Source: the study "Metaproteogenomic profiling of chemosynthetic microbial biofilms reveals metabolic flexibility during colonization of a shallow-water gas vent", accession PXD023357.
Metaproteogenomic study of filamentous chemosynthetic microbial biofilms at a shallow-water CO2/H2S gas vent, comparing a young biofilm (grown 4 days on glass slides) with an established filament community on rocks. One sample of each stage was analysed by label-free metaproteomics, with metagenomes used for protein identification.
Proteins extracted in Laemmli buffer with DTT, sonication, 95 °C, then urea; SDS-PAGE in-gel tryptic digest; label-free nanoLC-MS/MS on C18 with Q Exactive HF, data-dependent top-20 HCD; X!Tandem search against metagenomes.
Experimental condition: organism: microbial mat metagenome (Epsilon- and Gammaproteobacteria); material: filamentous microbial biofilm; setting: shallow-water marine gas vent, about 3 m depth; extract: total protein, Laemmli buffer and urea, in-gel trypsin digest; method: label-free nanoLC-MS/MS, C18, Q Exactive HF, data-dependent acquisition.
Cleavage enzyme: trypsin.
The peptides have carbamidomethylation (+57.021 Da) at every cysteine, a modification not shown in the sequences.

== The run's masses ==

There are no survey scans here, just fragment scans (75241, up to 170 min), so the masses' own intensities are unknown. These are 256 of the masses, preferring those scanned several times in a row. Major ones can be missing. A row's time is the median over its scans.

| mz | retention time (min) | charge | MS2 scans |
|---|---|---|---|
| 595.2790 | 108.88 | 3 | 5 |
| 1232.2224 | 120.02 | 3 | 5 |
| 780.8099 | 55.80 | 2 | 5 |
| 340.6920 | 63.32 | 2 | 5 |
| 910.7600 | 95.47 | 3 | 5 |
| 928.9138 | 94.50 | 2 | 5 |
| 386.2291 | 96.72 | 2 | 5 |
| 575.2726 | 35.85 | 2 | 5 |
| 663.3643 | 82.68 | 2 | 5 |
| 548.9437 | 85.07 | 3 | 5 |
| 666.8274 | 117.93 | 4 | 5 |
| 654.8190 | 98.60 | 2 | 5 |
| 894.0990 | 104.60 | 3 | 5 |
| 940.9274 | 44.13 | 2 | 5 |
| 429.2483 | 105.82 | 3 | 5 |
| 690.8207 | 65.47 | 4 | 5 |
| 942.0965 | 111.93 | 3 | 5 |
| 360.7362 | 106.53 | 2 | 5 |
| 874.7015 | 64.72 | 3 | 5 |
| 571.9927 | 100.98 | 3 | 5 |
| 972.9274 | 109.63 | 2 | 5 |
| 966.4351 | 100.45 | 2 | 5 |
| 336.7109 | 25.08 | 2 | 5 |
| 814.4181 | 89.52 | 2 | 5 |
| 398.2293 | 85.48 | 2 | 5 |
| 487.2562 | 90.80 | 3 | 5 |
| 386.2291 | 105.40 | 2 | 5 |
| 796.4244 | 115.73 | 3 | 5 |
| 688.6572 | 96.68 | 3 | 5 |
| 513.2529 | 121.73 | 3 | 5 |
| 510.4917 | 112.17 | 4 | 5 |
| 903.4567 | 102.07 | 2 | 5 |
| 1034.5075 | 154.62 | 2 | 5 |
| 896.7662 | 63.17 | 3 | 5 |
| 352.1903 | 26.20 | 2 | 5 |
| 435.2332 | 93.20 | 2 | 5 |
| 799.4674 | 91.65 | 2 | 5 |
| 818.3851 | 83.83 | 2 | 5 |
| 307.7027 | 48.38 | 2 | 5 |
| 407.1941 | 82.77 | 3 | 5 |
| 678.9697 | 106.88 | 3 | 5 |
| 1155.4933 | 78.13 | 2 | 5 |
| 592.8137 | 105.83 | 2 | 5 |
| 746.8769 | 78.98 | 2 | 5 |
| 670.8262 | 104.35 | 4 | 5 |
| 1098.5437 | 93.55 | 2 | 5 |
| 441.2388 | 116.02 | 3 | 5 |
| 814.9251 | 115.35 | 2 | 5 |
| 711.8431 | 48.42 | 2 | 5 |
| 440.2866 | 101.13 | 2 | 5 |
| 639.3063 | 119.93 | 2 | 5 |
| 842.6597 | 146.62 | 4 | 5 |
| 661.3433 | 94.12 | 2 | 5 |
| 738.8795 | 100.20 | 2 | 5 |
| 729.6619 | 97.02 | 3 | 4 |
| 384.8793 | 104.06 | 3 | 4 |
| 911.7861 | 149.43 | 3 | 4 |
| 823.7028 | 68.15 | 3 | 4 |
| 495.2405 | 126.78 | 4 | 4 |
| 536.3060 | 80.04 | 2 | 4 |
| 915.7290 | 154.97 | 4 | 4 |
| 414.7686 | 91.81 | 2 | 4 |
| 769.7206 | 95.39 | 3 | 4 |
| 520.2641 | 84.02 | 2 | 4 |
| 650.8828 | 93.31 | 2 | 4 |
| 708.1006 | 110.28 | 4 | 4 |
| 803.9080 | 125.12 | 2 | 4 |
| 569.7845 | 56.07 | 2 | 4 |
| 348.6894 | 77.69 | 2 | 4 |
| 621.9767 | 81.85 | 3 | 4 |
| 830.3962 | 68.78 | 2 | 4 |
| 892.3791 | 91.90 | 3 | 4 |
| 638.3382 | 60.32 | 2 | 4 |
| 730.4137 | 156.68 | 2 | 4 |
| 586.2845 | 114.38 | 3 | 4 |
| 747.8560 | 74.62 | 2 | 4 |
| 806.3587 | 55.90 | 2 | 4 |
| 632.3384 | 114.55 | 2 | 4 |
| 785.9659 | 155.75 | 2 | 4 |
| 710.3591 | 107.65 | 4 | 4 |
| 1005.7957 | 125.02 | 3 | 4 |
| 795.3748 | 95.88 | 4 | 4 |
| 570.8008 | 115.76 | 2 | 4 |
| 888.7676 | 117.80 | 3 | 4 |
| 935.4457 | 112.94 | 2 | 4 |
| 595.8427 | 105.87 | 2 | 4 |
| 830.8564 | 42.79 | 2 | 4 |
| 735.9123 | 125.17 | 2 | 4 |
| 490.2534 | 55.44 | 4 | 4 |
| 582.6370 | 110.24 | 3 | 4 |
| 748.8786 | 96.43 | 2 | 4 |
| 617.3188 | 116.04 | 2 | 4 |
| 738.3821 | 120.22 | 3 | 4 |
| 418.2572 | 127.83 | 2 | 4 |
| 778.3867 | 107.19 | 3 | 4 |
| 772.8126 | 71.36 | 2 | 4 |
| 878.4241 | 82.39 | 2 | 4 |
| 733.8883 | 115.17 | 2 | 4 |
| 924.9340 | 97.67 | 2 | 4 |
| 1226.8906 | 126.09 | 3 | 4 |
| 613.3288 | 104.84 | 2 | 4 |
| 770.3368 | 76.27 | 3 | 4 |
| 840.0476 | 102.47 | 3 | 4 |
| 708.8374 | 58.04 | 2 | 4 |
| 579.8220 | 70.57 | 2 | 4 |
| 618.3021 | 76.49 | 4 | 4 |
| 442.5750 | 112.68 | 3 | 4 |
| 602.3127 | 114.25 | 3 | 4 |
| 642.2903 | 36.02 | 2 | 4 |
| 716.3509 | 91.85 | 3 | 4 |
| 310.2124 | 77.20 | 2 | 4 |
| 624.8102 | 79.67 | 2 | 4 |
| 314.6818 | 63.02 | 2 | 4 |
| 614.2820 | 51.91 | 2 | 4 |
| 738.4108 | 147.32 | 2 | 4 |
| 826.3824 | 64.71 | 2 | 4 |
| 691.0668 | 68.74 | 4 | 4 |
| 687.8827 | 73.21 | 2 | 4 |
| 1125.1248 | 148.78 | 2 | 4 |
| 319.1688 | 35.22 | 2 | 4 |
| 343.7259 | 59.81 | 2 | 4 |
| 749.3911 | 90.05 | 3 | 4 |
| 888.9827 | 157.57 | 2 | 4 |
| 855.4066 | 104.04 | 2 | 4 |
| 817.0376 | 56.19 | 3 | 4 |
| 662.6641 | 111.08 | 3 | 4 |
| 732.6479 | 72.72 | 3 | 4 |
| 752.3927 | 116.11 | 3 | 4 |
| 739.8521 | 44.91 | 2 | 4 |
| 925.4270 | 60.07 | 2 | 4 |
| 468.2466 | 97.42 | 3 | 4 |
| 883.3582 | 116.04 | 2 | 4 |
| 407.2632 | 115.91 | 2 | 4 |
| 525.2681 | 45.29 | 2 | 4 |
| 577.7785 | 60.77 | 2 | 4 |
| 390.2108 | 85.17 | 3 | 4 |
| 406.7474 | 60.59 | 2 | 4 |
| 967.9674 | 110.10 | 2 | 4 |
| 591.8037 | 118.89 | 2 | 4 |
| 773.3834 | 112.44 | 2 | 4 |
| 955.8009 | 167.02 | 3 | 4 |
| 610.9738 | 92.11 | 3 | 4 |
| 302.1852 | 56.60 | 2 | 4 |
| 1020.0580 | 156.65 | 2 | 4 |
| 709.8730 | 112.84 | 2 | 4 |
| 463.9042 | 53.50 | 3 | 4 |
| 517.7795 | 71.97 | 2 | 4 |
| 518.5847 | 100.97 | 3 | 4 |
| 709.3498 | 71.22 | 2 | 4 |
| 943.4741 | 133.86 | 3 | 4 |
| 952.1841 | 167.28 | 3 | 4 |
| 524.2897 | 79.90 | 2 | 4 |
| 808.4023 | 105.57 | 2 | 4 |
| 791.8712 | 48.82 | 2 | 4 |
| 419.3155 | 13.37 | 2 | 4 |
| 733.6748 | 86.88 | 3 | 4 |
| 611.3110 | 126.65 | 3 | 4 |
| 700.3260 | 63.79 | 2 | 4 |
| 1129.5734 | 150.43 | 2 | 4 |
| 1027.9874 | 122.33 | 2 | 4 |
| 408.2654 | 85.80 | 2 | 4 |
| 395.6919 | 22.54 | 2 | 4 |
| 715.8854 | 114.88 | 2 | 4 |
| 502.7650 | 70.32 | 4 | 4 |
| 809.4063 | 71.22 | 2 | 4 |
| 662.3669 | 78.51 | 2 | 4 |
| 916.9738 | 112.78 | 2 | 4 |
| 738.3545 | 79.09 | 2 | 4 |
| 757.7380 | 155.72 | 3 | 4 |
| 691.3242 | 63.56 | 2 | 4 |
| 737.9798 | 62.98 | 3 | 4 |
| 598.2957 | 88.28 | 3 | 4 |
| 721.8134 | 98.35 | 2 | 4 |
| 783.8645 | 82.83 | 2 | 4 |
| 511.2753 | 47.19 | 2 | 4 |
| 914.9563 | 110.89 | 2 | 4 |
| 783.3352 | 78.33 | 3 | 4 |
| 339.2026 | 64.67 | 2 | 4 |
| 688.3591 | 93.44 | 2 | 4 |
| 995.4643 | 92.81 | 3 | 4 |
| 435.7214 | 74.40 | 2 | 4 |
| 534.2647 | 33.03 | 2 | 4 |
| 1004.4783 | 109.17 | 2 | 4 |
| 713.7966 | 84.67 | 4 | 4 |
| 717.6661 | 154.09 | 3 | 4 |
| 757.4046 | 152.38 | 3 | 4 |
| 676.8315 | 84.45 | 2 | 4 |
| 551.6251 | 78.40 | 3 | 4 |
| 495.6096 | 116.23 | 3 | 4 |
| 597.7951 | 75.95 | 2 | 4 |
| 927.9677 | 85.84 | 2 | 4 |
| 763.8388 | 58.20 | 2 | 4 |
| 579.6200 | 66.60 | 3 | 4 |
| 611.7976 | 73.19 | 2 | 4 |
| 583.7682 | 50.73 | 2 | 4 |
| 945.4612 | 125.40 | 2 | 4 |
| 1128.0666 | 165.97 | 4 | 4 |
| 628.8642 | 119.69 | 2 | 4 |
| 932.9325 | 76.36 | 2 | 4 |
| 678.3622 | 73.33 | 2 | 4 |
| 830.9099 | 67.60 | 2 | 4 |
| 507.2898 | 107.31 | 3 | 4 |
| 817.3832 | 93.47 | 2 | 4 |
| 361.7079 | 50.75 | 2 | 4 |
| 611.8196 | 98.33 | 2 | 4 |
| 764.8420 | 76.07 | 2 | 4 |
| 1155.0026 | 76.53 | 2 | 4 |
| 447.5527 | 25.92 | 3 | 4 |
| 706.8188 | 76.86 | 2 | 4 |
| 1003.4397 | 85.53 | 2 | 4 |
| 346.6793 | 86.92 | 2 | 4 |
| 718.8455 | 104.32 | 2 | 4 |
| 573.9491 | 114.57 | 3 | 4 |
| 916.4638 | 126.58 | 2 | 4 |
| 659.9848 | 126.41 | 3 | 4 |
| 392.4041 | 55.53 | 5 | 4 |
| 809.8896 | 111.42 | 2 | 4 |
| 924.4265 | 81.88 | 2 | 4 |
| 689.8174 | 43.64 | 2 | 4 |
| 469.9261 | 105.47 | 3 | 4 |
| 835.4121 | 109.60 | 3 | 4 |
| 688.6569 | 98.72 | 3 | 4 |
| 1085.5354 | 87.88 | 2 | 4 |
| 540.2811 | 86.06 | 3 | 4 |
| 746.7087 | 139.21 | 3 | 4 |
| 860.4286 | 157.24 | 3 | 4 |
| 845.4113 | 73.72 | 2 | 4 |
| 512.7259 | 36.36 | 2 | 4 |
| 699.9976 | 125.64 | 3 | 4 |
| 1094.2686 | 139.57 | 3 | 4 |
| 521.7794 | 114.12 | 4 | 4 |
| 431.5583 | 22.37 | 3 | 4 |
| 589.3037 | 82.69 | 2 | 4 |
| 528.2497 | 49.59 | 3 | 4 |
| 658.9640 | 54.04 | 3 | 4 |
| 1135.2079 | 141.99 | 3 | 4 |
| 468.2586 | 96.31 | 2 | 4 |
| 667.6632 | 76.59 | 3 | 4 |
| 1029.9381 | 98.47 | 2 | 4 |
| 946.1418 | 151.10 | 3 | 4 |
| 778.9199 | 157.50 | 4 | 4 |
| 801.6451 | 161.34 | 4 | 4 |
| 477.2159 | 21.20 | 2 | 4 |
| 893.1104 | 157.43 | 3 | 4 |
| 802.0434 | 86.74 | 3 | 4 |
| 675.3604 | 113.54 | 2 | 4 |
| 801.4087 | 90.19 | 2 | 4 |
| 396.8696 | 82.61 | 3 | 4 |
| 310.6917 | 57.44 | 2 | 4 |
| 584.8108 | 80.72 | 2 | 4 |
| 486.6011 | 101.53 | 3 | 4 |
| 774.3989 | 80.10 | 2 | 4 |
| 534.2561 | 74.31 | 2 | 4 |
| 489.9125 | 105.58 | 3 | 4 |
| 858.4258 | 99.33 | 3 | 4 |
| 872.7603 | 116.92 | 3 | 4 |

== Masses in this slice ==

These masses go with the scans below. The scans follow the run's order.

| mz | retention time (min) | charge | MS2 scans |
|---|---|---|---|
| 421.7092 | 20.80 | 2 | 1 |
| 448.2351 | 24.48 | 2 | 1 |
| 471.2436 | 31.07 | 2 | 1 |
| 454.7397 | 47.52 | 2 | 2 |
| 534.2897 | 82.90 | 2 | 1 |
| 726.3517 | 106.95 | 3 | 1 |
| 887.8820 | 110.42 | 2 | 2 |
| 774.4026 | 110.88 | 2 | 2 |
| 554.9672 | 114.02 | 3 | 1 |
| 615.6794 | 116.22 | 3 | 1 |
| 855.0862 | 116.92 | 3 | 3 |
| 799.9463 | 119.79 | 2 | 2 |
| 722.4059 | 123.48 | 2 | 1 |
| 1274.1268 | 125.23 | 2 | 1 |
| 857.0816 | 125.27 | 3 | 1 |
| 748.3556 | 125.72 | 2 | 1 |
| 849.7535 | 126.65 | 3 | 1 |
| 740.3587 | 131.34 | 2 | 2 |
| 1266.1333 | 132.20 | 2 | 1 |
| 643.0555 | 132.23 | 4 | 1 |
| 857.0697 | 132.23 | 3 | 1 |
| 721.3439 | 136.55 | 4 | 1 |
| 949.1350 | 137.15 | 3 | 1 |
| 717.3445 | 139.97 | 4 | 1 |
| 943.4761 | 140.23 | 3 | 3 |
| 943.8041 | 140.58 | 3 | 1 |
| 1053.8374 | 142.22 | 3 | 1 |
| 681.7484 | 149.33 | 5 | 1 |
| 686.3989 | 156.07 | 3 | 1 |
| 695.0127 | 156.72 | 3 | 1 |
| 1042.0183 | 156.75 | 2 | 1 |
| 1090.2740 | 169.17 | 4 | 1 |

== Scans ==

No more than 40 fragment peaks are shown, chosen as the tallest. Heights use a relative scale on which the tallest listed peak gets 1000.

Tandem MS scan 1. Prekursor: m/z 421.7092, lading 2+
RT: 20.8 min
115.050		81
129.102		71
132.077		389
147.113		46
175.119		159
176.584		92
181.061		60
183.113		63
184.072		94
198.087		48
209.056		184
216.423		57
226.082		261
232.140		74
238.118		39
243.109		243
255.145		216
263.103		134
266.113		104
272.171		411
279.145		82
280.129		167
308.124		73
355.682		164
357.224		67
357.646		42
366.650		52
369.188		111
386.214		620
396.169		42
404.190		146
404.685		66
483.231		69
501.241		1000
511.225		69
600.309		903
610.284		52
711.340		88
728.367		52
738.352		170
Rank 1: NQVDNPR
Probability correct: 99%
What each peak is: 175.119 (y1), 226.082 (b2-NH3), 243.109 (b2), 255.145 (y2-NH3), 272.171 (y2), 355.682 (y6-H2O(2+)), 369.188 (y3-NH3), 386.214 (y3), 483.231 (y4-H2O), 501.241 (y4), 600.309 (y5), 711.340 (y6-NH3), 728.367 (y6)

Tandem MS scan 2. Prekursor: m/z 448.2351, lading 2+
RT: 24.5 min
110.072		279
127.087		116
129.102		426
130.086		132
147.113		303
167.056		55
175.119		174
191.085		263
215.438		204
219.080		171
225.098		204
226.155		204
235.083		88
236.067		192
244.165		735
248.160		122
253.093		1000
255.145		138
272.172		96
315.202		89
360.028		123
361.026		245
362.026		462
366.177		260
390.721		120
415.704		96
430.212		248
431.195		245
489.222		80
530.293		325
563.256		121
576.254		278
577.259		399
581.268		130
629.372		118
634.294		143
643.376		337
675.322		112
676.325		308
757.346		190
Rank 1: DHLGGTAPK
Probability correct: 99%
What each peak is: 110.072 (immonium H), 129.102 (y1-H2O), 130.086 (y1-NH3), 147.113 (y1), 225.098 (a2), 226.155 (y2-H2O), 235.083 (b2-H2O), 244.165 (y2), 253.093 (b2), 315.202 (y3), 366.177 (b3), 390.721 (y8(2+)), 530.293 (y6), 563.256 (b6-H2O), 581.268 (b6), 634.294 (b7-H2O), 643.376 (y7)

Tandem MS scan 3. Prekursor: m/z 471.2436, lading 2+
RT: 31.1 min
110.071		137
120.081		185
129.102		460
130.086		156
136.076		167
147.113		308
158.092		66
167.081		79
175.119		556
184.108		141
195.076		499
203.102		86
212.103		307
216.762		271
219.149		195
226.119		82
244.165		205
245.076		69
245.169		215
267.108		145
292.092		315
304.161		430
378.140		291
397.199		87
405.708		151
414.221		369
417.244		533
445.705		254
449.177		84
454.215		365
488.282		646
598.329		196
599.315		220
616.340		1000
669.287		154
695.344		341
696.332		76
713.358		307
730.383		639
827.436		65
Rank 1: NPNQALER
Probability correct: 99%
What each peak is: 158.092 (y1-NH3), 175.119 (y1), 184.108 (a2), 195.076 (b2-NH3), 212.103 (b2), 304.161 (y2), 405.708 (y7-NH3(2+)), 414.221 (y7(2+)), 417.244 (y3), 488.282 (y4), 598.329 (y5-H2O), 599.315 (y5-NH3), 616.340 (y5), 713.358 (y6-NH3), 730.383 (y6), 827.436 (y7)

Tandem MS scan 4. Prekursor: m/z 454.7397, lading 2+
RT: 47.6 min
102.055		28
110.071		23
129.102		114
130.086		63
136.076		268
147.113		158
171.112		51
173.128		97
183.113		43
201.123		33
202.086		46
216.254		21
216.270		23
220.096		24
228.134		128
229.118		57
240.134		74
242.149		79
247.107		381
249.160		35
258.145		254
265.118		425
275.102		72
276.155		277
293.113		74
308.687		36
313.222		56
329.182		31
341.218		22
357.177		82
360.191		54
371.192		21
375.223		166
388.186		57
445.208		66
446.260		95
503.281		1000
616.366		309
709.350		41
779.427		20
Rank 1: EYIGAVEK
Probability correct: 99%
What each peak is: 102.055 (a1), 129.102 (y1-H2O), 130.086 (y1-NH3), 136.076 (immonium Y), 147.113 (y1), 171.112 (int IG), 201.123 (int VE-CO), 228.134 (int GAV), 229.118 (int VE), 242.149 (int IGA), 258.145 (y2-H2O), 265.118 (a2), 275.102 (b2-H2O), 276.155 (y2), 293.113 (b2), 308.687 (y6(2+)), 341.218 (int IGAV), 357.177 (int GAVE), 375.223 (y3), 388.186 (b3-H2O), 445.208 (b4-H2O), 446.260 (y4), 503.281 (y5), 616.366 (y6), 779.427 (y7)

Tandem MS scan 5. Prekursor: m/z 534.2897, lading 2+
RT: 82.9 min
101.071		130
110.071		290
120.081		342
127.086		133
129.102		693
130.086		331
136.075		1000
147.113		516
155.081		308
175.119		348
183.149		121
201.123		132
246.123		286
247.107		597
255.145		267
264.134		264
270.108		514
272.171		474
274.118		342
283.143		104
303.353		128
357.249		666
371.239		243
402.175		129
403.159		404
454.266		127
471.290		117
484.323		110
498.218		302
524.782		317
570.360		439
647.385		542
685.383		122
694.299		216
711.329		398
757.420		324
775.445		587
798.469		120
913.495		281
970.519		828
Rank 1: PGDLDVNPLK
Probability correct: 99%
What each peak is: 127.086 (a2), 129.102 (y1-H2O), 130.086 (y1-NH3), 147.113 (y1), 155.081 (b2), 270.108 (b3), 357.249 (y3), 454.266 (y4-NH3), 471.290 (y4), 498.218 (b5), 570.360 (y5), 685.383 (y6), 694.299 (b7-NH3), 711.329 (b7), 798.469 (y7), 913.495 (y8), 970.519 (y9)

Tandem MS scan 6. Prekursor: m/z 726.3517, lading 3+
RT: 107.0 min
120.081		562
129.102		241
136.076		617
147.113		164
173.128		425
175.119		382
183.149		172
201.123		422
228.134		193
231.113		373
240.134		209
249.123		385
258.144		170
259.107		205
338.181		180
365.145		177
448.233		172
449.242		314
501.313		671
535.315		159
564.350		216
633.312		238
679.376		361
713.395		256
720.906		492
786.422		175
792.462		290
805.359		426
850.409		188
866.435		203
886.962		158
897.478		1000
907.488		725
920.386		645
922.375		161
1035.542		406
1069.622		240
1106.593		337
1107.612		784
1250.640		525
Rank 1: YSNIEMNSMPLPSPDPTKR
Probability correct: 90%
What each peak is: 136.076 (immonium Y), 175.119 (y1), 365.145 (b3), 449.242 (y8(2+)), 501.313 (y4), 713.395 (y6), 850.409 (y15(2+)), 897.478 (y8), 1107.612 (y10)

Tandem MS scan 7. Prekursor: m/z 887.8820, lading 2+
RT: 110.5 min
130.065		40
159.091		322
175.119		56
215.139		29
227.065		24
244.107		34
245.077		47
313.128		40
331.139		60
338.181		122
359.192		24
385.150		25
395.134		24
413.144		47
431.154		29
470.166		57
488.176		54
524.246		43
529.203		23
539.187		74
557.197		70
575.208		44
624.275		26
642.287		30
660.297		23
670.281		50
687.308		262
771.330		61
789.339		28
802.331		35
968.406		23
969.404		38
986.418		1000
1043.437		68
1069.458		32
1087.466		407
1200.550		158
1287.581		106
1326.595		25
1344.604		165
Rank 1: EDWGSLTPSDYGEYR
Probability correct: 99%
What each peak is: 159.091 (immonium W), 175.119 (y1), 215.139 (int LT), 227.065 (b2-H2O), 244.107 (int WG), 245.077 (b2), 313.128 (int WGS-H2O), 331.139 (int WGS), 338.181 (y2), 359.192 (int GSLT), 413.144 (b3-H2O), 431.154 (b3), 470.166 (b4-H2O), 488.176 (b4), 524.246 (y4), 557.197 (b5-H2O), 575.208 (b5), 670.281 (b6-H2O), 687.308 (y5), 771.330 (b7-H2O), 789.339 (b7), 802.331 (y6), 968.406 (y8-H2O), 986.418 (y8), 1069.458 (y9-H2O), 1087.466 (y9), 1200.550 (y10), 1287.581 (y11), 1326.595 (y12-H2O), 1344.604 (y12)

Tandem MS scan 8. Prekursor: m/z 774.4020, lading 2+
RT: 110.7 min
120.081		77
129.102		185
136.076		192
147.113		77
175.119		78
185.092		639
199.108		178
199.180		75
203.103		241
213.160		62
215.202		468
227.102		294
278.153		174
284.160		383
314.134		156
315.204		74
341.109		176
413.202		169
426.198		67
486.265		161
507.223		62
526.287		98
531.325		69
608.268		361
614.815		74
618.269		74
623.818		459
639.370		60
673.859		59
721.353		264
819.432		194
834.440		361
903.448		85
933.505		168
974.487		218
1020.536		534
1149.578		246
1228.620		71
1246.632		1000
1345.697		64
Rank 1: TTVPESVLITNDMK
Probability correct: 99%
What each peak is: 129.102 (y1-H2O), 147.113 (y1), 185.092 (b2-H2O), 199.108 (int PE-CO), 203.103 (b2), 213.160 (int VL), 227.102 (int PE), 278.153 (y2), 284.160 (b3-H2O), 314.134 (int PES), 413.202 (int VPES), 507.223 (y4), 526.287 (int PESVL), 608.268 (y5), 614.815 (y11-H2O(2+)), 623.818 (y11(2+)), 639.370 (int PESVLI), 721.353 (y6), 834.440 (y7), 933.505 (y8), 1020.536 (y9), 1149.578 (y10), 1228.620 (y11-H2O), 1246.632 (y11), 1345.697 (y12)

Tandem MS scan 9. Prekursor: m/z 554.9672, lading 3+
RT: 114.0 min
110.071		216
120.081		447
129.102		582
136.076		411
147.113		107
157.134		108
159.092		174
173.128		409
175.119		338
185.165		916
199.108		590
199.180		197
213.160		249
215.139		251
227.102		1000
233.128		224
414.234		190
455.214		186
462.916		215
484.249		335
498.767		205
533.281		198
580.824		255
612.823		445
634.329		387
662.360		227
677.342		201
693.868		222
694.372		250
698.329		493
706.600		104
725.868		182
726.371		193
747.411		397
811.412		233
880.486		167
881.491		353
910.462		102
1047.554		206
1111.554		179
Rank 1: VIPELDGKLTGMSFR
Probability correct: 99%
What each peak is: 120.081 (immonium F), 175.119 (y1), 185.165 (a2), 213.160 (b2), 414.234 (int LDGK), 455.214 (int PELD), 484.249 (y13(3+)), 498.767 (y9(2+)), 612.823 (y11(2+)), 677.342 (y12(2+)), 698.329 (y6), 725.868 (y13(2+)), 726.371 (y13(2+) iso1), 811.412 (y7), 1111.554 (y10)

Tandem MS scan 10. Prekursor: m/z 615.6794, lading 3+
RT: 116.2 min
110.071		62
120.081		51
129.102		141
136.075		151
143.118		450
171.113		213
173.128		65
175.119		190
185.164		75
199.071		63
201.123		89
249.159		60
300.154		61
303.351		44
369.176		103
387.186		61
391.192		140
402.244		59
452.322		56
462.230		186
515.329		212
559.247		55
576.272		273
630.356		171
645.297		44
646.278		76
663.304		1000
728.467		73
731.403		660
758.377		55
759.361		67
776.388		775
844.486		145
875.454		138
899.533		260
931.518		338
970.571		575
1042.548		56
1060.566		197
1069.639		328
Rank 1: KPLLYLGGGAVLSNASER
Probability correct: 99%
What each peak is: 136.075 (immonium Y), 173.128 (int LS-CO), 175.119 (y1), 201.123 (int LS), 391.192 (y3), 452.322 (b4), 462.230 (y4), 559.247 (y5-NH3), 576.272 (y5), 645.297 (y6-H2O), 646.278 (y6-NH3), 663.304 (y6), 728.467 (b6), 758.377 (y7-H2O), 759.361 (y7-NH3), 776.388 (y7), 875.454 (y8), 899.533 (b9), 970.571 (b10), 1069.639 (b11)
Apparently also in the isolation window: GIESITDINLR (2+), giving 171.113 (b2), 300.154 (b3), 387.186 (b4), 402.244 (y3), 515.329 (y4), 630.356 (y5), 731.403 (y6), 844.486 (y7), 931.518 (y8), 1060.566 (y9)

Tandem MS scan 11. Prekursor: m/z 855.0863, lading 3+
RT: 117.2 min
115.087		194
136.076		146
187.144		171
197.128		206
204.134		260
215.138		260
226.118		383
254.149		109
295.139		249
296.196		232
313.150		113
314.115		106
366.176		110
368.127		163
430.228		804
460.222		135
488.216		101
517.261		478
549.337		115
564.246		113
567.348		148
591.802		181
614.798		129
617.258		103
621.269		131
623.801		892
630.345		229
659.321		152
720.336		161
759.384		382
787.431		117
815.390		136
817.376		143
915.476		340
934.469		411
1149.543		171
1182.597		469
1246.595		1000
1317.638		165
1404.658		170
Rank 1: ITVGPVGYM[Oxidation]PQSAPSM[Oxidation]GVELSPEGK
Probability correct: 99%
What each peak is: 136.076 (immonium Y), 187.144 (a2), 197.128 (b2-H2O), 204.134 (y2), 215.138 (b2), 226.118 (int PQ), 254.149 (int VGP), 295.139 (int PQS-H2O), 296.196 (b3-H2O), 313.150 (int PQS), 368.127 (int GYM[Oxidation]), 430.228 (y4), 488.216 (int PSM[Oxidation]GV), 517.261 (y5), 549.337 (b6-H2O), 564.246 (int PVGYM[Oxidation]), 567.348 (b6), 591.802 (y12-CH4SO(2+)), 614.798 (y12-H2O(2+)), 617.258 (int PSM[Oxidation]GVE), 623.801 (y12(2+)), 630.345 (y6), 659.321 (y13(2+)), 759.384 (y7), 787.431 (b8), 815.390 (y16(2+)), 915.476 (y9), 934.469 (b9), 1149.543 (y11), 1182.597 (y12-CH4SO), 1317.638 (b13), 1404.658 (y14)

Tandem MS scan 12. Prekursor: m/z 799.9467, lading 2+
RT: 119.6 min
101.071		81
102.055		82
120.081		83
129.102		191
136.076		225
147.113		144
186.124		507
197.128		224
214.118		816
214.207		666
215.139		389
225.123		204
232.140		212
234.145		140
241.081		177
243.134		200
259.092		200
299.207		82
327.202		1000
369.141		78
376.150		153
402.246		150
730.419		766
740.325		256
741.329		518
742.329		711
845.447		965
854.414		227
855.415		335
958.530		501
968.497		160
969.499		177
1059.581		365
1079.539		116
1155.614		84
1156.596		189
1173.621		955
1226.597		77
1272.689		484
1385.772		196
Rank 1: NVLVNTLN[Deamidated]GSALAVGR
Probability correct: 99%
What each peak is: 186.124 (a2), 197.128 (int TL-H2O), 214.118 (b2), 215.139 (int TL), 232.140 (y2), 299.207 (a3), 327.202 (b3), 402.246 (y4), 730.419 (y8), 845.447 (y9), 958.530 (y10), 1059.581 (y11), 1155.614 (y12-H2O), 1156.596 (y12-NH3), 1173.621 (y12), 1272.689 (y13), 1385.772 (y14)

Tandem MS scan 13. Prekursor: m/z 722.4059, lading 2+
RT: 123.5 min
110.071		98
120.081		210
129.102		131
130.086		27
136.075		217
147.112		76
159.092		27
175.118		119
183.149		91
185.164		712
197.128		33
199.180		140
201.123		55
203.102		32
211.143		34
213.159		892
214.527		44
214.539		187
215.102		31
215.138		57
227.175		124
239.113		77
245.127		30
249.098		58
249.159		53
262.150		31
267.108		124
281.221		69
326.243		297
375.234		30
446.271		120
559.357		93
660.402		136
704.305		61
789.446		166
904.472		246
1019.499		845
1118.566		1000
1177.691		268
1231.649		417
Rank 1: VLIVDDETLALSR
Probability correct: 99%
What each peak is: 175.118 (y1), 185.164 (a2), 197.128 (int TL-H2O), 199.180 (int LI-CO), 201.123 (int LS), 213.159 (b2), 215.102 (int VD), 215.138 (int TL), 227.175 (int LI), 262.150 (y2), 326.243 (b3), 375.234 (y3), 446.271 (y4), 559.357 (y5), 660.402 (y6), 789.446 (y7), 904.472 (y8), 1019.499 (y9), 1118.566 (y10), 1231.649 (y11)

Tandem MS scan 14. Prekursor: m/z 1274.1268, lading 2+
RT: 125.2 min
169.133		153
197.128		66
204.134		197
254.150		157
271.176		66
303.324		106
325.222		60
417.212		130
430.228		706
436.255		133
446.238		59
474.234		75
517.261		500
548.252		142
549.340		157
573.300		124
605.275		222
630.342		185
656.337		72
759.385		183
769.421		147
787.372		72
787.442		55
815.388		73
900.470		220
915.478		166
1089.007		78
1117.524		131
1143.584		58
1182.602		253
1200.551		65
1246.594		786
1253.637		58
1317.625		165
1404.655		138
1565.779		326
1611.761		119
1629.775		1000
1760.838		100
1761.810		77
Relative to scan 11, this peptide measures about 16.00 Da lighter. The peaks in common include scan 11's y2, y4, y5, y6, y7, y9, y14 and y16(2+).
Rank 1: ITVGPVGYMPQSAPSM[Oxidation]GVELSPEGK
Probability correct: 99%
What each peak is: 197.128 (b2-H2O), 204.134 (y2), 254.150 (int VGP), 417.212 (int PVGY), 430.228 (y4), 517.261 (y5), 548.252 (int PVGYM), 549.340 (b6-H2O), 630.342 (y6), 759.385 (y7), 769.421 (b8-H2O), 787.442 (b8), 815.388 (y16(2+)), 900.470 (b9-H2O), 915.478 (y9), 1089.007 (y21(2+)), 1117.524 (y22(2+)), 1143.584 (b11), 1182.602 (y12-CH4SO), 1246.594 (y12), 1253.637 (y13-CH4SO), 1317.625 (y13), 1404.655 (y14), 1565.779 (y16-CH4SO), 1611.761 (y16-H2O), 1629.775 (y16), 1760.838 (y17)

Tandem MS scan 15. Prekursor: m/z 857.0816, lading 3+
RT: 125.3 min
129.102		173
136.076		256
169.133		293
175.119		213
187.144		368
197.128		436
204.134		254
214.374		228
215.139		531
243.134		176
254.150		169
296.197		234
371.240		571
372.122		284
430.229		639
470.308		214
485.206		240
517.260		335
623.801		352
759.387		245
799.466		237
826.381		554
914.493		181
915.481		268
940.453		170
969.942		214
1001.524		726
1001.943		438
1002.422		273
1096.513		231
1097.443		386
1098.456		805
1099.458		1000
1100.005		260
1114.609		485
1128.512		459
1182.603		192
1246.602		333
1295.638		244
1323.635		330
Rank 1: unassigned

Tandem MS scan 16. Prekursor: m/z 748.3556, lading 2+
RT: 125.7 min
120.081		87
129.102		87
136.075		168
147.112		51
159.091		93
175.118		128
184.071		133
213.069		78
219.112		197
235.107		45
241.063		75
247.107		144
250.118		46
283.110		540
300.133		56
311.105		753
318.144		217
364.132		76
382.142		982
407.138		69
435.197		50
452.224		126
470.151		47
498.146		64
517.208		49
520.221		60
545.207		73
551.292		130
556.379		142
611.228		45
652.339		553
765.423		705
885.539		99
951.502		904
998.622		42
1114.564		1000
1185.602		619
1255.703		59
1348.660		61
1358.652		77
Rank 1: M[Oxidation]YAYWITVNYR
Probability correct: 99%
What each peak is: 136.075 (immonium Y), 159.091 (immonium W), 175.118 (y1), 235.107 (int YA), 247.107 (b2-CH4SO), 283.110 (a2), 311.105 (b2), 318.144 (b3-CH4SO), 364.132 (b3-H2O), 382.142 (b3), 435.197 (y3-NH3), 452.224 (y3), 517.208 (a4), 545.207 (b4), 551.292 (y4), 652.339 (y5), 765.423 (y6), 951.502 (y7), 1114.564 (y8), 1185.602 (y9), 1348.660 (y10)

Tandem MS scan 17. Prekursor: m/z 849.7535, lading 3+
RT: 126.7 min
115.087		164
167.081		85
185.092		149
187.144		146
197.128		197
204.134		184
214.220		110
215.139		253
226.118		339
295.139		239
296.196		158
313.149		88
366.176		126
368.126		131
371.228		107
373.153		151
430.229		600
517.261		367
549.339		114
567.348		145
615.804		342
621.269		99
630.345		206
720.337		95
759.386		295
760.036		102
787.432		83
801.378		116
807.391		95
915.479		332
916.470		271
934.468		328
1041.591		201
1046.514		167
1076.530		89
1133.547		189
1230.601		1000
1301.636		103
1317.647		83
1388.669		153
Same neutral mass as scan 14, in a different charge state. A modification may sit on another residue here, which would move the fragments between the two sites. Recurring here: that scan's b8, y2, y4, y5, y6, y7 and y9.
Rank 1: ITVGPVGYM[Oxidation]PQSAPSMGVELSPEGK
Probability correct: 99%
What each peak is: 167.081 (int PS-H2O), 185.092 (int PS), 187.144 (a2), 197.128 (b2-H2O), 204.134 (y2), 215.139 (b2), 226.118 (int PQ), 295.139 (int PQS-H2O), 296.196 (b3-H2O), 313.149 (int PQS), 368.126 (int GYM[Oxidation]), 371.228 (b4), 373.153 (int M[Oxidation]PQ), 430.229 (y4), 517.261 (y5), 549.339 (b6-H2O), 567.348 (b6), 615.804 (y12(2+)), 630.345 (y6), 759.386 (y7), 787.432 (b8), 807.391 (y16(2+)), 915.479 (y9), 934.468 (b9), 1046.514 (y10), 1133.547 (y11), 1230.601 (y12), 1301.636 (y13), 1317.647 (b13), 1388.669 (y14)

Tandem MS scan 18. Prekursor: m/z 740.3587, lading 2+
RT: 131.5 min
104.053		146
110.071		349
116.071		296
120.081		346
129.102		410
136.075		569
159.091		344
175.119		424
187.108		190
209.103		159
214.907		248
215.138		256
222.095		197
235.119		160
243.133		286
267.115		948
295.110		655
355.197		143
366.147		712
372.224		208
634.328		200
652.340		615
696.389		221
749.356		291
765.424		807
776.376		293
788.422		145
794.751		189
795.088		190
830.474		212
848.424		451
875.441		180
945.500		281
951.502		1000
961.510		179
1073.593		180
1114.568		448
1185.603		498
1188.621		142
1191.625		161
Compared with scan 16, this peptide measures about 15.99 Da lighter. Shared peaks include scan 16's y1, y5, y6, y7, y8 and y9. Shifted by that mass: scan 16's b2 to 295.110, b3 to 366.147.
Rank 1: MYAYWITVNYR
Probability correct: 99%
What each peak is: 104.053 (immonium M), 136.075 (immonium Y), 159.091 (immonium W), 175.119 (y1), 215.138 (int IT), 267.115 (a2), 295.110 (b2), 366.147 (b3), 634.328 (y5-H2O), 652.340 (y5), 765.424 (y6), 951.502 (y7), 1114.568 (y8), 1185.603 (y9)

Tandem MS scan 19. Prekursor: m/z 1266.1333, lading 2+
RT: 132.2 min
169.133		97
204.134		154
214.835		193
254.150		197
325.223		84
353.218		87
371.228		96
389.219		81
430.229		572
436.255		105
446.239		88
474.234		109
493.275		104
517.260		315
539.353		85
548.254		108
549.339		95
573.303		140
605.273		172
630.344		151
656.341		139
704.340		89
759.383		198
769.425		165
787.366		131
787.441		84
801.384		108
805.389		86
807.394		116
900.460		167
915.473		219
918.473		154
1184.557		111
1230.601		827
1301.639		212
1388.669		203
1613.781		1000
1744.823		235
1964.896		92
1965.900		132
Relative to scan 17, this peptide measures about 15.99 Da lighter. Shared peaks include that scan's y2, y4, y5, y6, y7, y9, y14 and y16(2+). Moved by the same mass: that scan's b9 to 918.473.
Rank 1: ITVGPVGYMPQSAPSMGVELSPEGK
Probability correct: 98%
What each peak is: 204.134 (y2), 254.150 (int VGP), 353.218 (b4-H2O), 371.228 (b4), 430.229 (y4), 517.260 (y5), 548.254 (int PVGYM), 549.339 (b6-H2O), 630.344 (y6), 759.383 (y7), 769.425 (b8-H2O), 807.394 (y16(2+)), 900.460 (b9-H2O), 915.473 (y9), 918.473 (b9), 1388.669 (y14), 1613.781 (y16), 1744.823 (y17), 1964.896 (y19), 1965.900 (y19 iso1)

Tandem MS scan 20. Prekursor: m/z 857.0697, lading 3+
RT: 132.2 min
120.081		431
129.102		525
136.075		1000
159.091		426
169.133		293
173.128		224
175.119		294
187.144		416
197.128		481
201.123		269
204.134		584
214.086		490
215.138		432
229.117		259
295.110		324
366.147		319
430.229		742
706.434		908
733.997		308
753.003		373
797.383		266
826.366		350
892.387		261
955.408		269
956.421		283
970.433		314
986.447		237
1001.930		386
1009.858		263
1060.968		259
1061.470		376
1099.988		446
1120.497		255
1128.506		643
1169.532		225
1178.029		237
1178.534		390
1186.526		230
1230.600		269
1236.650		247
Rank 1: ITVGPVGYMPQSAPSMGVELSPEGK plus a calcium ion in place of two protons (+37.947 Da), site not determined
Probability correct: 40%
Not ruled out: other 60%
What each peak is: 129.102 (y1-H2O), 136.075 (immonium Y), 173.128 (int TV-CO), 187.144 (a2), 197.128 (b2-H2O), 201.123 (int TV), 204.134 (y2), 215.138 (b2), 295.110 (int YM), 430.229 (y4), 826.366 (y16(2+)), 1001.930 (y19(2+)), 1099.988 (y21(2+)), 1128.506 (y22(2+)), 1169.532 (y23-NH3(2+)), 1178.029 (y23(2+)), 1178.534 (y23(2+) iso1)

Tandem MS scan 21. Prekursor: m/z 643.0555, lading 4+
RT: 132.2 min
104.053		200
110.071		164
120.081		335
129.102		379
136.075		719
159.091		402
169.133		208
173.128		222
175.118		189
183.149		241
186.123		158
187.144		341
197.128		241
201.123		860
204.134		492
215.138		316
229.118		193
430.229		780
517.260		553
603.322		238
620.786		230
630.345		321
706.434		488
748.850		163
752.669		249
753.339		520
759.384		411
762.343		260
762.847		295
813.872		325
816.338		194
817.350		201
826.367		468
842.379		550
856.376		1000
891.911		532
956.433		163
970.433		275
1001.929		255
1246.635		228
Rank 1: ITVGPVGYMPQSAPSMGVELSPEGK, carrying a calcium ion in place of two protons (+37.947 Da) at an undetermined site
Probability correct: 40%
Not ruled out: other 60%
What each peak is: 104.053 (immonium M), 129.102 (y1-H2O), 136.075 (immonium Y), 186.123 (y2-H2O), 187.144 (a2), 197.128 (b2-H2O), 204.134 (y2), 215.138 (b2), 430.229 (y4), 517.260 (y5), 630.345 (y6), 826.367 (y16(2+)), 1001.929 (y19(2+))

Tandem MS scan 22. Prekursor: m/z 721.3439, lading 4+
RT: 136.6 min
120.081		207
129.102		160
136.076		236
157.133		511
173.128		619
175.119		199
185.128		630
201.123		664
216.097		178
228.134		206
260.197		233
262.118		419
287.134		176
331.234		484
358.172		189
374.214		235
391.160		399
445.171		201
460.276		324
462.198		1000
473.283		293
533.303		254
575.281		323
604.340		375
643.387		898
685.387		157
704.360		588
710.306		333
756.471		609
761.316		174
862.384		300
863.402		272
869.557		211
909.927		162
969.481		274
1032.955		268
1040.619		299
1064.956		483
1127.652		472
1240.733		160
Rank 1: LAISQAAVPFIYGNYGDQNAM[Oxidation]ASGITR plus a potassium ion in place of a proton (+37.956 Da), site not determined
Probability correct: 35%
Not ruled out: LAISQAAVPFIYGNYGDQNAM[Oxidation]ASGLTR with a potassium ion in place of a proton (+37.956 Da); the site is not settled 5%; other 60%
I/L variants: identical fragment masses.
What each peak is (top candidate): 120.081 (immonium F), 136.076 (immonium Y), 157.133 (a2), 175.119 (y1), 185.128 (b2), 216.097 (int ASG), 287.134 (int SQA), 358.172 (int SQAA), 533.303 (y5), 604.340 (y6), 1032.955 (y19-CH4SO(2+)), 1064.956 (y19(2+))

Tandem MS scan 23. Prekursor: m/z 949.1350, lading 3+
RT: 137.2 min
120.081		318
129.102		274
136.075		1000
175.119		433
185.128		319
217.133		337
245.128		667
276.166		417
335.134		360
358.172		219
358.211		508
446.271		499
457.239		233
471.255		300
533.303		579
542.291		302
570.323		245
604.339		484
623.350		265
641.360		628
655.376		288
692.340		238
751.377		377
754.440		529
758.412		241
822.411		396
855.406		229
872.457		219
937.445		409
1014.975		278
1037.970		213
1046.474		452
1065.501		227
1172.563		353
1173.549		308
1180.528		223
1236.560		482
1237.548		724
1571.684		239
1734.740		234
Rank 1: LAISQAAVPFIYGNYGDQN[Deamidated]AM[Oxidation]ASGITR
Probability correct: 85%
Not ruled out: LAISQAAVPFIYGNYGDQN[Deamidated]AM[Oxidation]ASGLTR 15%
I/L variants: identical fragment masses.
What each peak is (top candidate): 120.081 (immonium F), 136.075 (immonium Y), 175.119 (y1), 185.128 (b2), 217.133 (int PF-CO), 245.128 (int PF), 276.166 (y2), 335.134 (int YGN), 358.172 (int SQAA), 358.211 (int PFI), 446.271 (y4), 533.303 (y5), 604.339 (y6), 655.376 (b7), 692.340 (int PFIYGN), 751.377 (y7), 754.440 (b8), 758.412 (y8-CH4SO), 822.411 (y8), 937.445 (y9), 1037.970 (y19-NH3(2+)), 1046.474 (y19(2+)), 1065.501 (y10), 1173.549 (y12-CH4SO), 1180.528 (y11), 1237.548 (y12), 1571.684 (y15), 1734.740 (y16)

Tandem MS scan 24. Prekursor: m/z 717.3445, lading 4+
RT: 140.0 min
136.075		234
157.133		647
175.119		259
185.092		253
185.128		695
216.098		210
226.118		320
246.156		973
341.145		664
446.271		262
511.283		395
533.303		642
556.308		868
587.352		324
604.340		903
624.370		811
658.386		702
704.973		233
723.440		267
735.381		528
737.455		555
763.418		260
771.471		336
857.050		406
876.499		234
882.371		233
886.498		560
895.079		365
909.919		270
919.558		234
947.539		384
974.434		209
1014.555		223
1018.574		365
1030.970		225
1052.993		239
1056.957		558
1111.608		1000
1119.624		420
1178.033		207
Rank 1: LAISQAAVPFIYGNYGDQNAMASGITR plus a potassium ion in place of a proton (+37.956 Da), site not determined
Probability correct: 35%
Not ruled out: LAISQAAVPFIYGNYGDQNAMASGLTR with a potassium ion in place of a proton (+37.956 Da) (unlocalised) 5%; other 60%
I/L variants: identical fragment masses.
What each peak is (top candidate): 136.075 (immonium Y), 157.133 (a2), 175.119 (y1), 185.128 (b2), 216.098 (int ASG), 446.271 (y4), 533.303 (y5), 604.340 (y6), 735.381 (y7), 1056.957 (y19(2+))

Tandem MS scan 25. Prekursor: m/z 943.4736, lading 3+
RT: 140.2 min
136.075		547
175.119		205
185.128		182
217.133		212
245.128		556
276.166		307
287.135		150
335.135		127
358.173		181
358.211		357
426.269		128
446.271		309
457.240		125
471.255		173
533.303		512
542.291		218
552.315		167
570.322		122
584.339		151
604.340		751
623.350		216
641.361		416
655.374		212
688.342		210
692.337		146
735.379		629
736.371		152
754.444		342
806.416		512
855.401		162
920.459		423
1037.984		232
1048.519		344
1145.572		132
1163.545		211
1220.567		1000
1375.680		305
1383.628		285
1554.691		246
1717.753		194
Compared with scan 23, the neutral mass is about 16.98 Da lighter. Recurring here: that scan's b2, b7, b8, y1, y2, y4, y5 and y6. Moved by the same mass: that scan's y9 to 920.459, y10 to 1048.519, y11 to 1163.545, y12 to 1220.567, y15 to 1554.691.
Rank 1: LAISQAAVPFIYGNYGDQNAMASGITR
Probability correct: 99%
What each peak is: 136.075 (immonium Y), 175.119 (y1), 185.128 (b2), 217.133 (int PF-CO), 245.128 (int PF), 276.166 (y2), 287.135 (int SQA), 335.135 (int YGN), 358.173 (int SQAA), 358.211 (int PFI), 446.271 (y4), 533.303 (y5), 584.339 (b6), 604.340 (y6), 655.374 (b7), 692.337 (int PFIYGN), 735.379 (y7), 754.444 (b8), 806.416 (y8), 920.459 (y9), 1037.984 (y19(2+)), 1048.519 (y10), 1163.545 (y11), 1220.567 (y12), 1383.628 (y13), 1554.691 (y15), 1717.753 (y16)

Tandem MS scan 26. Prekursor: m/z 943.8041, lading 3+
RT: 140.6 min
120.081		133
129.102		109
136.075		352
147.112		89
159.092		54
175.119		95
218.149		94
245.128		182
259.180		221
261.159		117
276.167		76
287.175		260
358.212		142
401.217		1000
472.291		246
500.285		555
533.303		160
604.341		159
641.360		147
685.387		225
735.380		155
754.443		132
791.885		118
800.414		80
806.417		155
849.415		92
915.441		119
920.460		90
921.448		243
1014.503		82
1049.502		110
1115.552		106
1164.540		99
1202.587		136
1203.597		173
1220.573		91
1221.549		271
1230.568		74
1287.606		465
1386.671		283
Compared with scan 25, this peptide measures about 0.99 Da heavier. The peaks in common include scan 25's b8, y1, y2, y5, y6, y7 and y8. Shifted by that mass: that scan's y9 to 921.448, y10 to 1049.502, y11 to 1164.540, y12 to 1221.549.
Rank 1: LAISQAAVPFIYGNYGDQN[Deamidated]AMASGITR
Probability correct: 75%
Not ruled out: LAISQAAVPFIYGNYGDQN[Deamidated]AMASGLTR 10%; other 15%
I/L variants: identical fragment masses.
What each peak is (top candidate): 120.081 (immonium F), 136.075 (immonium Y), 175.119 (y1), 276.167 (y2), 358.212 (int PFI), 533.303 (y5), 604.341 (y6), 735.380 (y7), 754.443 (b8), 806.417 (y8), 921.448 (y9), 1049.502 (y10), 1164.540 (y11), 1221.549 (y12)

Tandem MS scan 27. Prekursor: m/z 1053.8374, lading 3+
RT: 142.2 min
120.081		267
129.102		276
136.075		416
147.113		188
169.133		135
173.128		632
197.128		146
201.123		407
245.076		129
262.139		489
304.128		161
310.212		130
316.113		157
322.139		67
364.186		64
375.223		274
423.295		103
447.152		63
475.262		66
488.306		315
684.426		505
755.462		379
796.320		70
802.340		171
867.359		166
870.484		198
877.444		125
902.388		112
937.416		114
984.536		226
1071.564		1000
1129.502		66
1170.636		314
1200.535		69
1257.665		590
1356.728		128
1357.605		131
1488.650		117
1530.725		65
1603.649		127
Rank 1: TVYSDNELKQYM[Oxidation]DEAVSVSNDAPVLIDK
Probability correct: 99%
What each peak is: 129.102 (y1-H2O), 136.075 (immonium Y), 147.113 (y1), 169.133 (int PV-CO), 173.128 (a2), 197.128 (int PV), 201.123 (b2), 245.076 (int DE), 262.139 (y2), 310.212 (int PVL), 316.113 (int DEA), 364.186 (b3), 375.223 (y3), 423.295 (int PVLI), 488.306 (y4), 684.426 (y6), 755.462 (y7), 802.340 (b13(2+)), 870.484 (y8), 902.388 (b15(2+)), 984.536 (y9), 1071.564 (y10), 1170.636 (y11), 1257.665 (y12), 1356.728 (y13), 1488.650 (b12)

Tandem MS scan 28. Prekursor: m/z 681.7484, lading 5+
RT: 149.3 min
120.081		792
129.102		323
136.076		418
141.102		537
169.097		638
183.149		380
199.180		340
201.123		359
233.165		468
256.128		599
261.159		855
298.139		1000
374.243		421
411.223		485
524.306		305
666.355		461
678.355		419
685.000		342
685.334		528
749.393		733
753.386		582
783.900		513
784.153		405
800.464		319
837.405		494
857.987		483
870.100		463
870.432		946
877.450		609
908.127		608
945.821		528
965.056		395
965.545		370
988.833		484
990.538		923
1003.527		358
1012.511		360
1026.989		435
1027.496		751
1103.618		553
Rank 1: SSVPAEIIVDEIVHDEIFAEHAHISYAGVSR[Methyl]
Probability correct: 25%
Not ruled out: APEILLGSKFYTTAVDIWSIGCIFAEM[Oxidation]VTR 10%; other 65%
More than one peptide fits the precursor and some of the fragments.
What each peak is (top candidate): 120.081 (immonium F), 136.076 (immonium Y), 256.128 (b3-H2O), 298.139 (int PAE), 411.223 (int PAEI), 524.306 (int PAEII), 666.355 (y6), 685.000 (y18(3+)), 685.334 (y18(3+) iso1), 753.386 (y7), 870.100 (y23(3+)), 870.432 (y23(3+) iso1), 1003.527 (y9), 1026.989 (y18(2+)), 1027.496 (y18(2+) iso1)

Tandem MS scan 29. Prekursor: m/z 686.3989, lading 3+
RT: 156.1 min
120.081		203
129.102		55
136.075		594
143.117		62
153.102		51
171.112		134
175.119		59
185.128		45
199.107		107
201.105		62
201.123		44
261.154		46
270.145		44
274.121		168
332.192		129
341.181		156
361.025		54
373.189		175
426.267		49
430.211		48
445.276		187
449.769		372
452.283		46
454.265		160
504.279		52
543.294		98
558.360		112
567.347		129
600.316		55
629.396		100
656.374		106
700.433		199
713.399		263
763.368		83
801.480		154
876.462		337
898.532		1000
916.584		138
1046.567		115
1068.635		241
Rank 1: ICVIGLGYIGLPTAALLANK
Probability correct: 99%
What each peak is: 129.102 (y1-H2O), 136.075 (immonium Y), 143.117 (int IG-CO), 171.112 (int IG), 185.128 (int AL), 199.107 (int PT), 261.154 (y2), 270.145 (int PTA), 274.121 (b2), 332.192 (y3), 341.181 (int PTAA), 373.189 (b3), 430.211 (int CVIG), 445.276 (y4), 449.769 (y9(2+)), 454.265 (int PTAAL), 543.294 (b5), 558.360 (y5), 567.347 (int PTAALL), 629.396 (y6), 656.374 (b6), 700.433 (y7), 713.399 (b7), 801.480 (y8), 876.462 (b8), 898.532 (y9), 1046.567 (b10), 1068.635 (y11)

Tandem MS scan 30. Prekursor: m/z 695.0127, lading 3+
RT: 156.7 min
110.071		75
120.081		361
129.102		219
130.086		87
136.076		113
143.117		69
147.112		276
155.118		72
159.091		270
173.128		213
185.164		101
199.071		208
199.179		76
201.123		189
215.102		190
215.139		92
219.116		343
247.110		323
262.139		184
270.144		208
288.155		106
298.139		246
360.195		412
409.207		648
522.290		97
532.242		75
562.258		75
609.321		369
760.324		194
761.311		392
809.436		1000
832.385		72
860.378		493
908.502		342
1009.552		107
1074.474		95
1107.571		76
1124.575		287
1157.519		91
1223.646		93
Rank 1: M[Oxidation]VIDGGN[Deamidated]GVVDTVISSIFDK
Probability correct: 90%
What each peak is: 120.081 (immonium F), 129.102 (y1-H2O), 130.086 (y1-NH3), 147.112 (y1), 173.128 (int TV-CO), 201.123 (int TV), 215.102 (int VD), 219.116 (a2), 247.110 (b2), 262.139 (y2), 270.144 (int ISS-H2O), 288.155 (int ISS), 360.195 (b3), 409.207 (y3), 522.290 (y4), 532.242 (b5), 609.321 (y5), 761.311 (b8), 809.436 (y7), 832.385 (a9), 860.378 (b9), 908.502 (y8), 1009.552 (y9), 1074.474 (b11), 1124.575 (y10), 1157.519 (b12-H2O), 1223.646 (y11)

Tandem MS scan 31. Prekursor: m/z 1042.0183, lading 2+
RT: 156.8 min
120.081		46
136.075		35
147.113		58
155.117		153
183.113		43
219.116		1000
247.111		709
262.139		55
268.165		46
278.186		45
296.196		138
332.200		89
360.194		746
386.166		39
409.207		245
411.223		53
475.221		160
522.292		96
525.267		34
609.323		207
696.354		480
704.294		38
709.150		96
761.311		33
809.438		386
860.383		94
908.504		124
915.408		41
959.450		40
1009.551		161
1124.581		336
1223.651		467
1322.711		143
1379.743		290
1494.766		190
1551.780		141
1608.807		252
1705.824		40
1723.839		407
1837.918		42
The same neutral mass as scan 30, at another charge and at about the same time. Recurring here: scan 30's y3, y4, y5, y7, y8, y9, y10 and y11.
Rank 1: M[Oxidation]VIDGGN[Deamidated]GVVDTVISSIFDK
Probability correct: 99%
What each peak is: 120.081 (immonium F), 147.113 (y1), 183.113 (b2-CH4SO), 219.116 (a2), 247.111 (b2), 262.139 (y2), 296.196 (b3-CH4SO), 332.200 (a3), 360.194 (b3), 409.207 (y3), 411.223 (b4-CH4SO), 475.221 (b4), 522.292 (y4), 525.267 (b6-CH4SO), 609.323 (y5), 696.354 (y6), 704.294 (b7), 761.311 (b8), 809.438 (y7), 860.383 (b9), 908.504 (y8), 959.450 (b10), 1009.551 (y9), 1124.581 (y10), 1223.651 (y11), 1322.711 (y12), 1379.743 (y13), 1494.766 (y14), 1551.780 (y15), 1608.807 (y16), 1705.824 (y17-H2O), 1723.839 (y17)

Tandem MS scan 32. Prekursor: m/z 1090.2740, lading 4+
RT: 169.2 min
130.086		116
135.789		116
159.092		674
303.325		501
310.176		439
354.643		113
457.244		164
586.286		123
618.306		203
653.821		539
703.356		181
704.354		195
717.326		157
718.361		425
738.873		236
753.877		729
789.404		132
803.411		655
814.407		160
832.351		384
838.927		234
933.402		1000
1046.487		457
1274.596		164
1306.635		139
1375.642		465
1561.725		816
Rank 1: VVPQDGVP[Oxidation]REEAAAAVAAESSTGTWTTVWTDLLTDMEFYK
Probability correct: 20%
Not ruled out: VVP[Oxidation]QDGVPREEAAAAVAAESSTGTWTTVWTDLLTDMEFYK 15%; other 65%
Localization is not certain.
What each peak is (top candidate): 130.086 (y1-NH3), 159.092 (immonium W), 310.176 (y2), 457.244 (y3), 586.286 (y4), 717.326 (y5), 718.361 (b14(2+)), 753.877 (b15(2+)), 803.411 (b16(2+)), 832.351 (y6), 838.927 (b17(2+)), 933.402 (y7), 1046.487 (y8), 1274.596 (y10), 1375.642 (y11), 1561.725 (y12)

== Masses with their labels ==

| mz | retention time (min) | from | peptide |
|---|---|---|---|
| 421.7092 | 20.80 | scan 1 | NQVDNPR |
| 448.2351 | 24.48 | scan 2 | DHLGGTAPK |
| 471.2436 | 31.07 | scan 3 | NPNQALER |
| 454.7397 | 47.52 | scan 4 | EYIGAVEK |
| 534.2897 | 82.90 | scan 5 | PGDLDVNPLK |
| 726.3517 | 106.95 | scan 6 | YSNIEMNSMPLPSPDPTKR |
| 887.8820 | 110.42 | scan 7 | EDWGSLTPSDYGEYR |
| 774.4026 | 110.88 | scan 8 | TTVPESVLITNDMK |
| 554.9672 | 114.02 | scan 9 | VIPELDGKLTGMSFR |
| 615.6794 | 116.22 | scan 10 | KPLLYLGGGAVLSNASER |
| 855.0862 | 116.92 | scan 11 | ITVGPVGYM[Oxidation]PQSAPSM[Oxidation]GVELSPEGK |
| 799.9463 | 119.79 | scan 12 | NVLVNTLN[Deamidated]GSALAVGR |
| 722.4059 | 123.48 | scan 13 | VLIVDDETLALSR |
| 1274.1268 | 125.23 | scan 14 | ITVGPVGYMPQSAPSM[Oxidation]GVELSPEGK |
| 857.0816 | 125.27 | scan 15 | no label |
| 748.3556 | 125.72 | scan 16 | M[Oxidation]YAYWITVNYR |
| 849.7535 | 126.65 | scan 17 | ITVGPVGYM[Oxidation]PQSAPSMGVELSPEGK |
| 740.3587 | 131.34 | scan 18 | MYAYWITVNYR |
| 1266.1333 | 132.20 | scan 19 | ITVGPVGYMPQSAPSMGVELSPEGK |
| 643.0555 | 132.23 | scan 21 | ITVGPVGYMPQSAPSMGVELSPEGK with a calcium ion in place of two protons (+37.947 Da); the site is not settled (only a guess) |
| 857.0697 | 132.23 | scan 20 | ITVGPVGYMPQSAPSMGVELSPEGK plus a calcium ion in place of two protons (+37.947 Da), site not determined (only a guess) |
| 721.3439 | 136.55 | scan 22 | LAISQAAVPFIYGNYGDQNAM[Oxidation]ASGITR, carrying a potassium ion in place of a proton (+37.956 Da) at an undetermined site (only a guess) |
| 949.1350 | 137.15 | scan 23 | LAISQAAVPFIYGNYGDQN[Deamidated]AM[Oxidation]ASGITR |
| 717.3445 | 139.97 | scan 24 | LAISQAAVPFIYGNYGDQNAMASGITR with a potassium ion in place of a proton (+37.956 Da) (unlocalised) (only a guess) |
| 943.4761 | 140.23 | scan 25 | LAISQAAVPFIYGNYGDQNAMASGITR |
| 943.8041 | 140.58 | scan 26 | LAISQAAVPFIYGNYGDQN[Deamidated]AMASGITR (I or L uncertain) |
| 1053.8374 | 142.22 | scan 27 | TVYSDNELKQYM[Oxidation]DEAVSVSNDAPVLIDK |
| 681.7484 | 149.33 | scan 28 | SSVPAEIIVDEIVHDEIFAEHAHISYAGVSR[Methyl] (only a guess) |
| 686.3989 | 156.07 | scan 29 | ICVIGLGYIGLPTAALLANK |
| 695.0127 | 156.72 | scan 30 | M[Oxidation]VIDGGN[Deamidated]GVVDTVISSIFDK |
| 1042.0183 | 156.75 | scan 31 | M[Oxidation]VIDGGN[Deamidated]GVVDTVISSIFDK |
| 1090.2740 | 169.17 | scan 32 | VVPQDGVP[Oxidation]REEAAAAVAAESSTGTWTTVWTDLLTDMEFYK (only a guess) |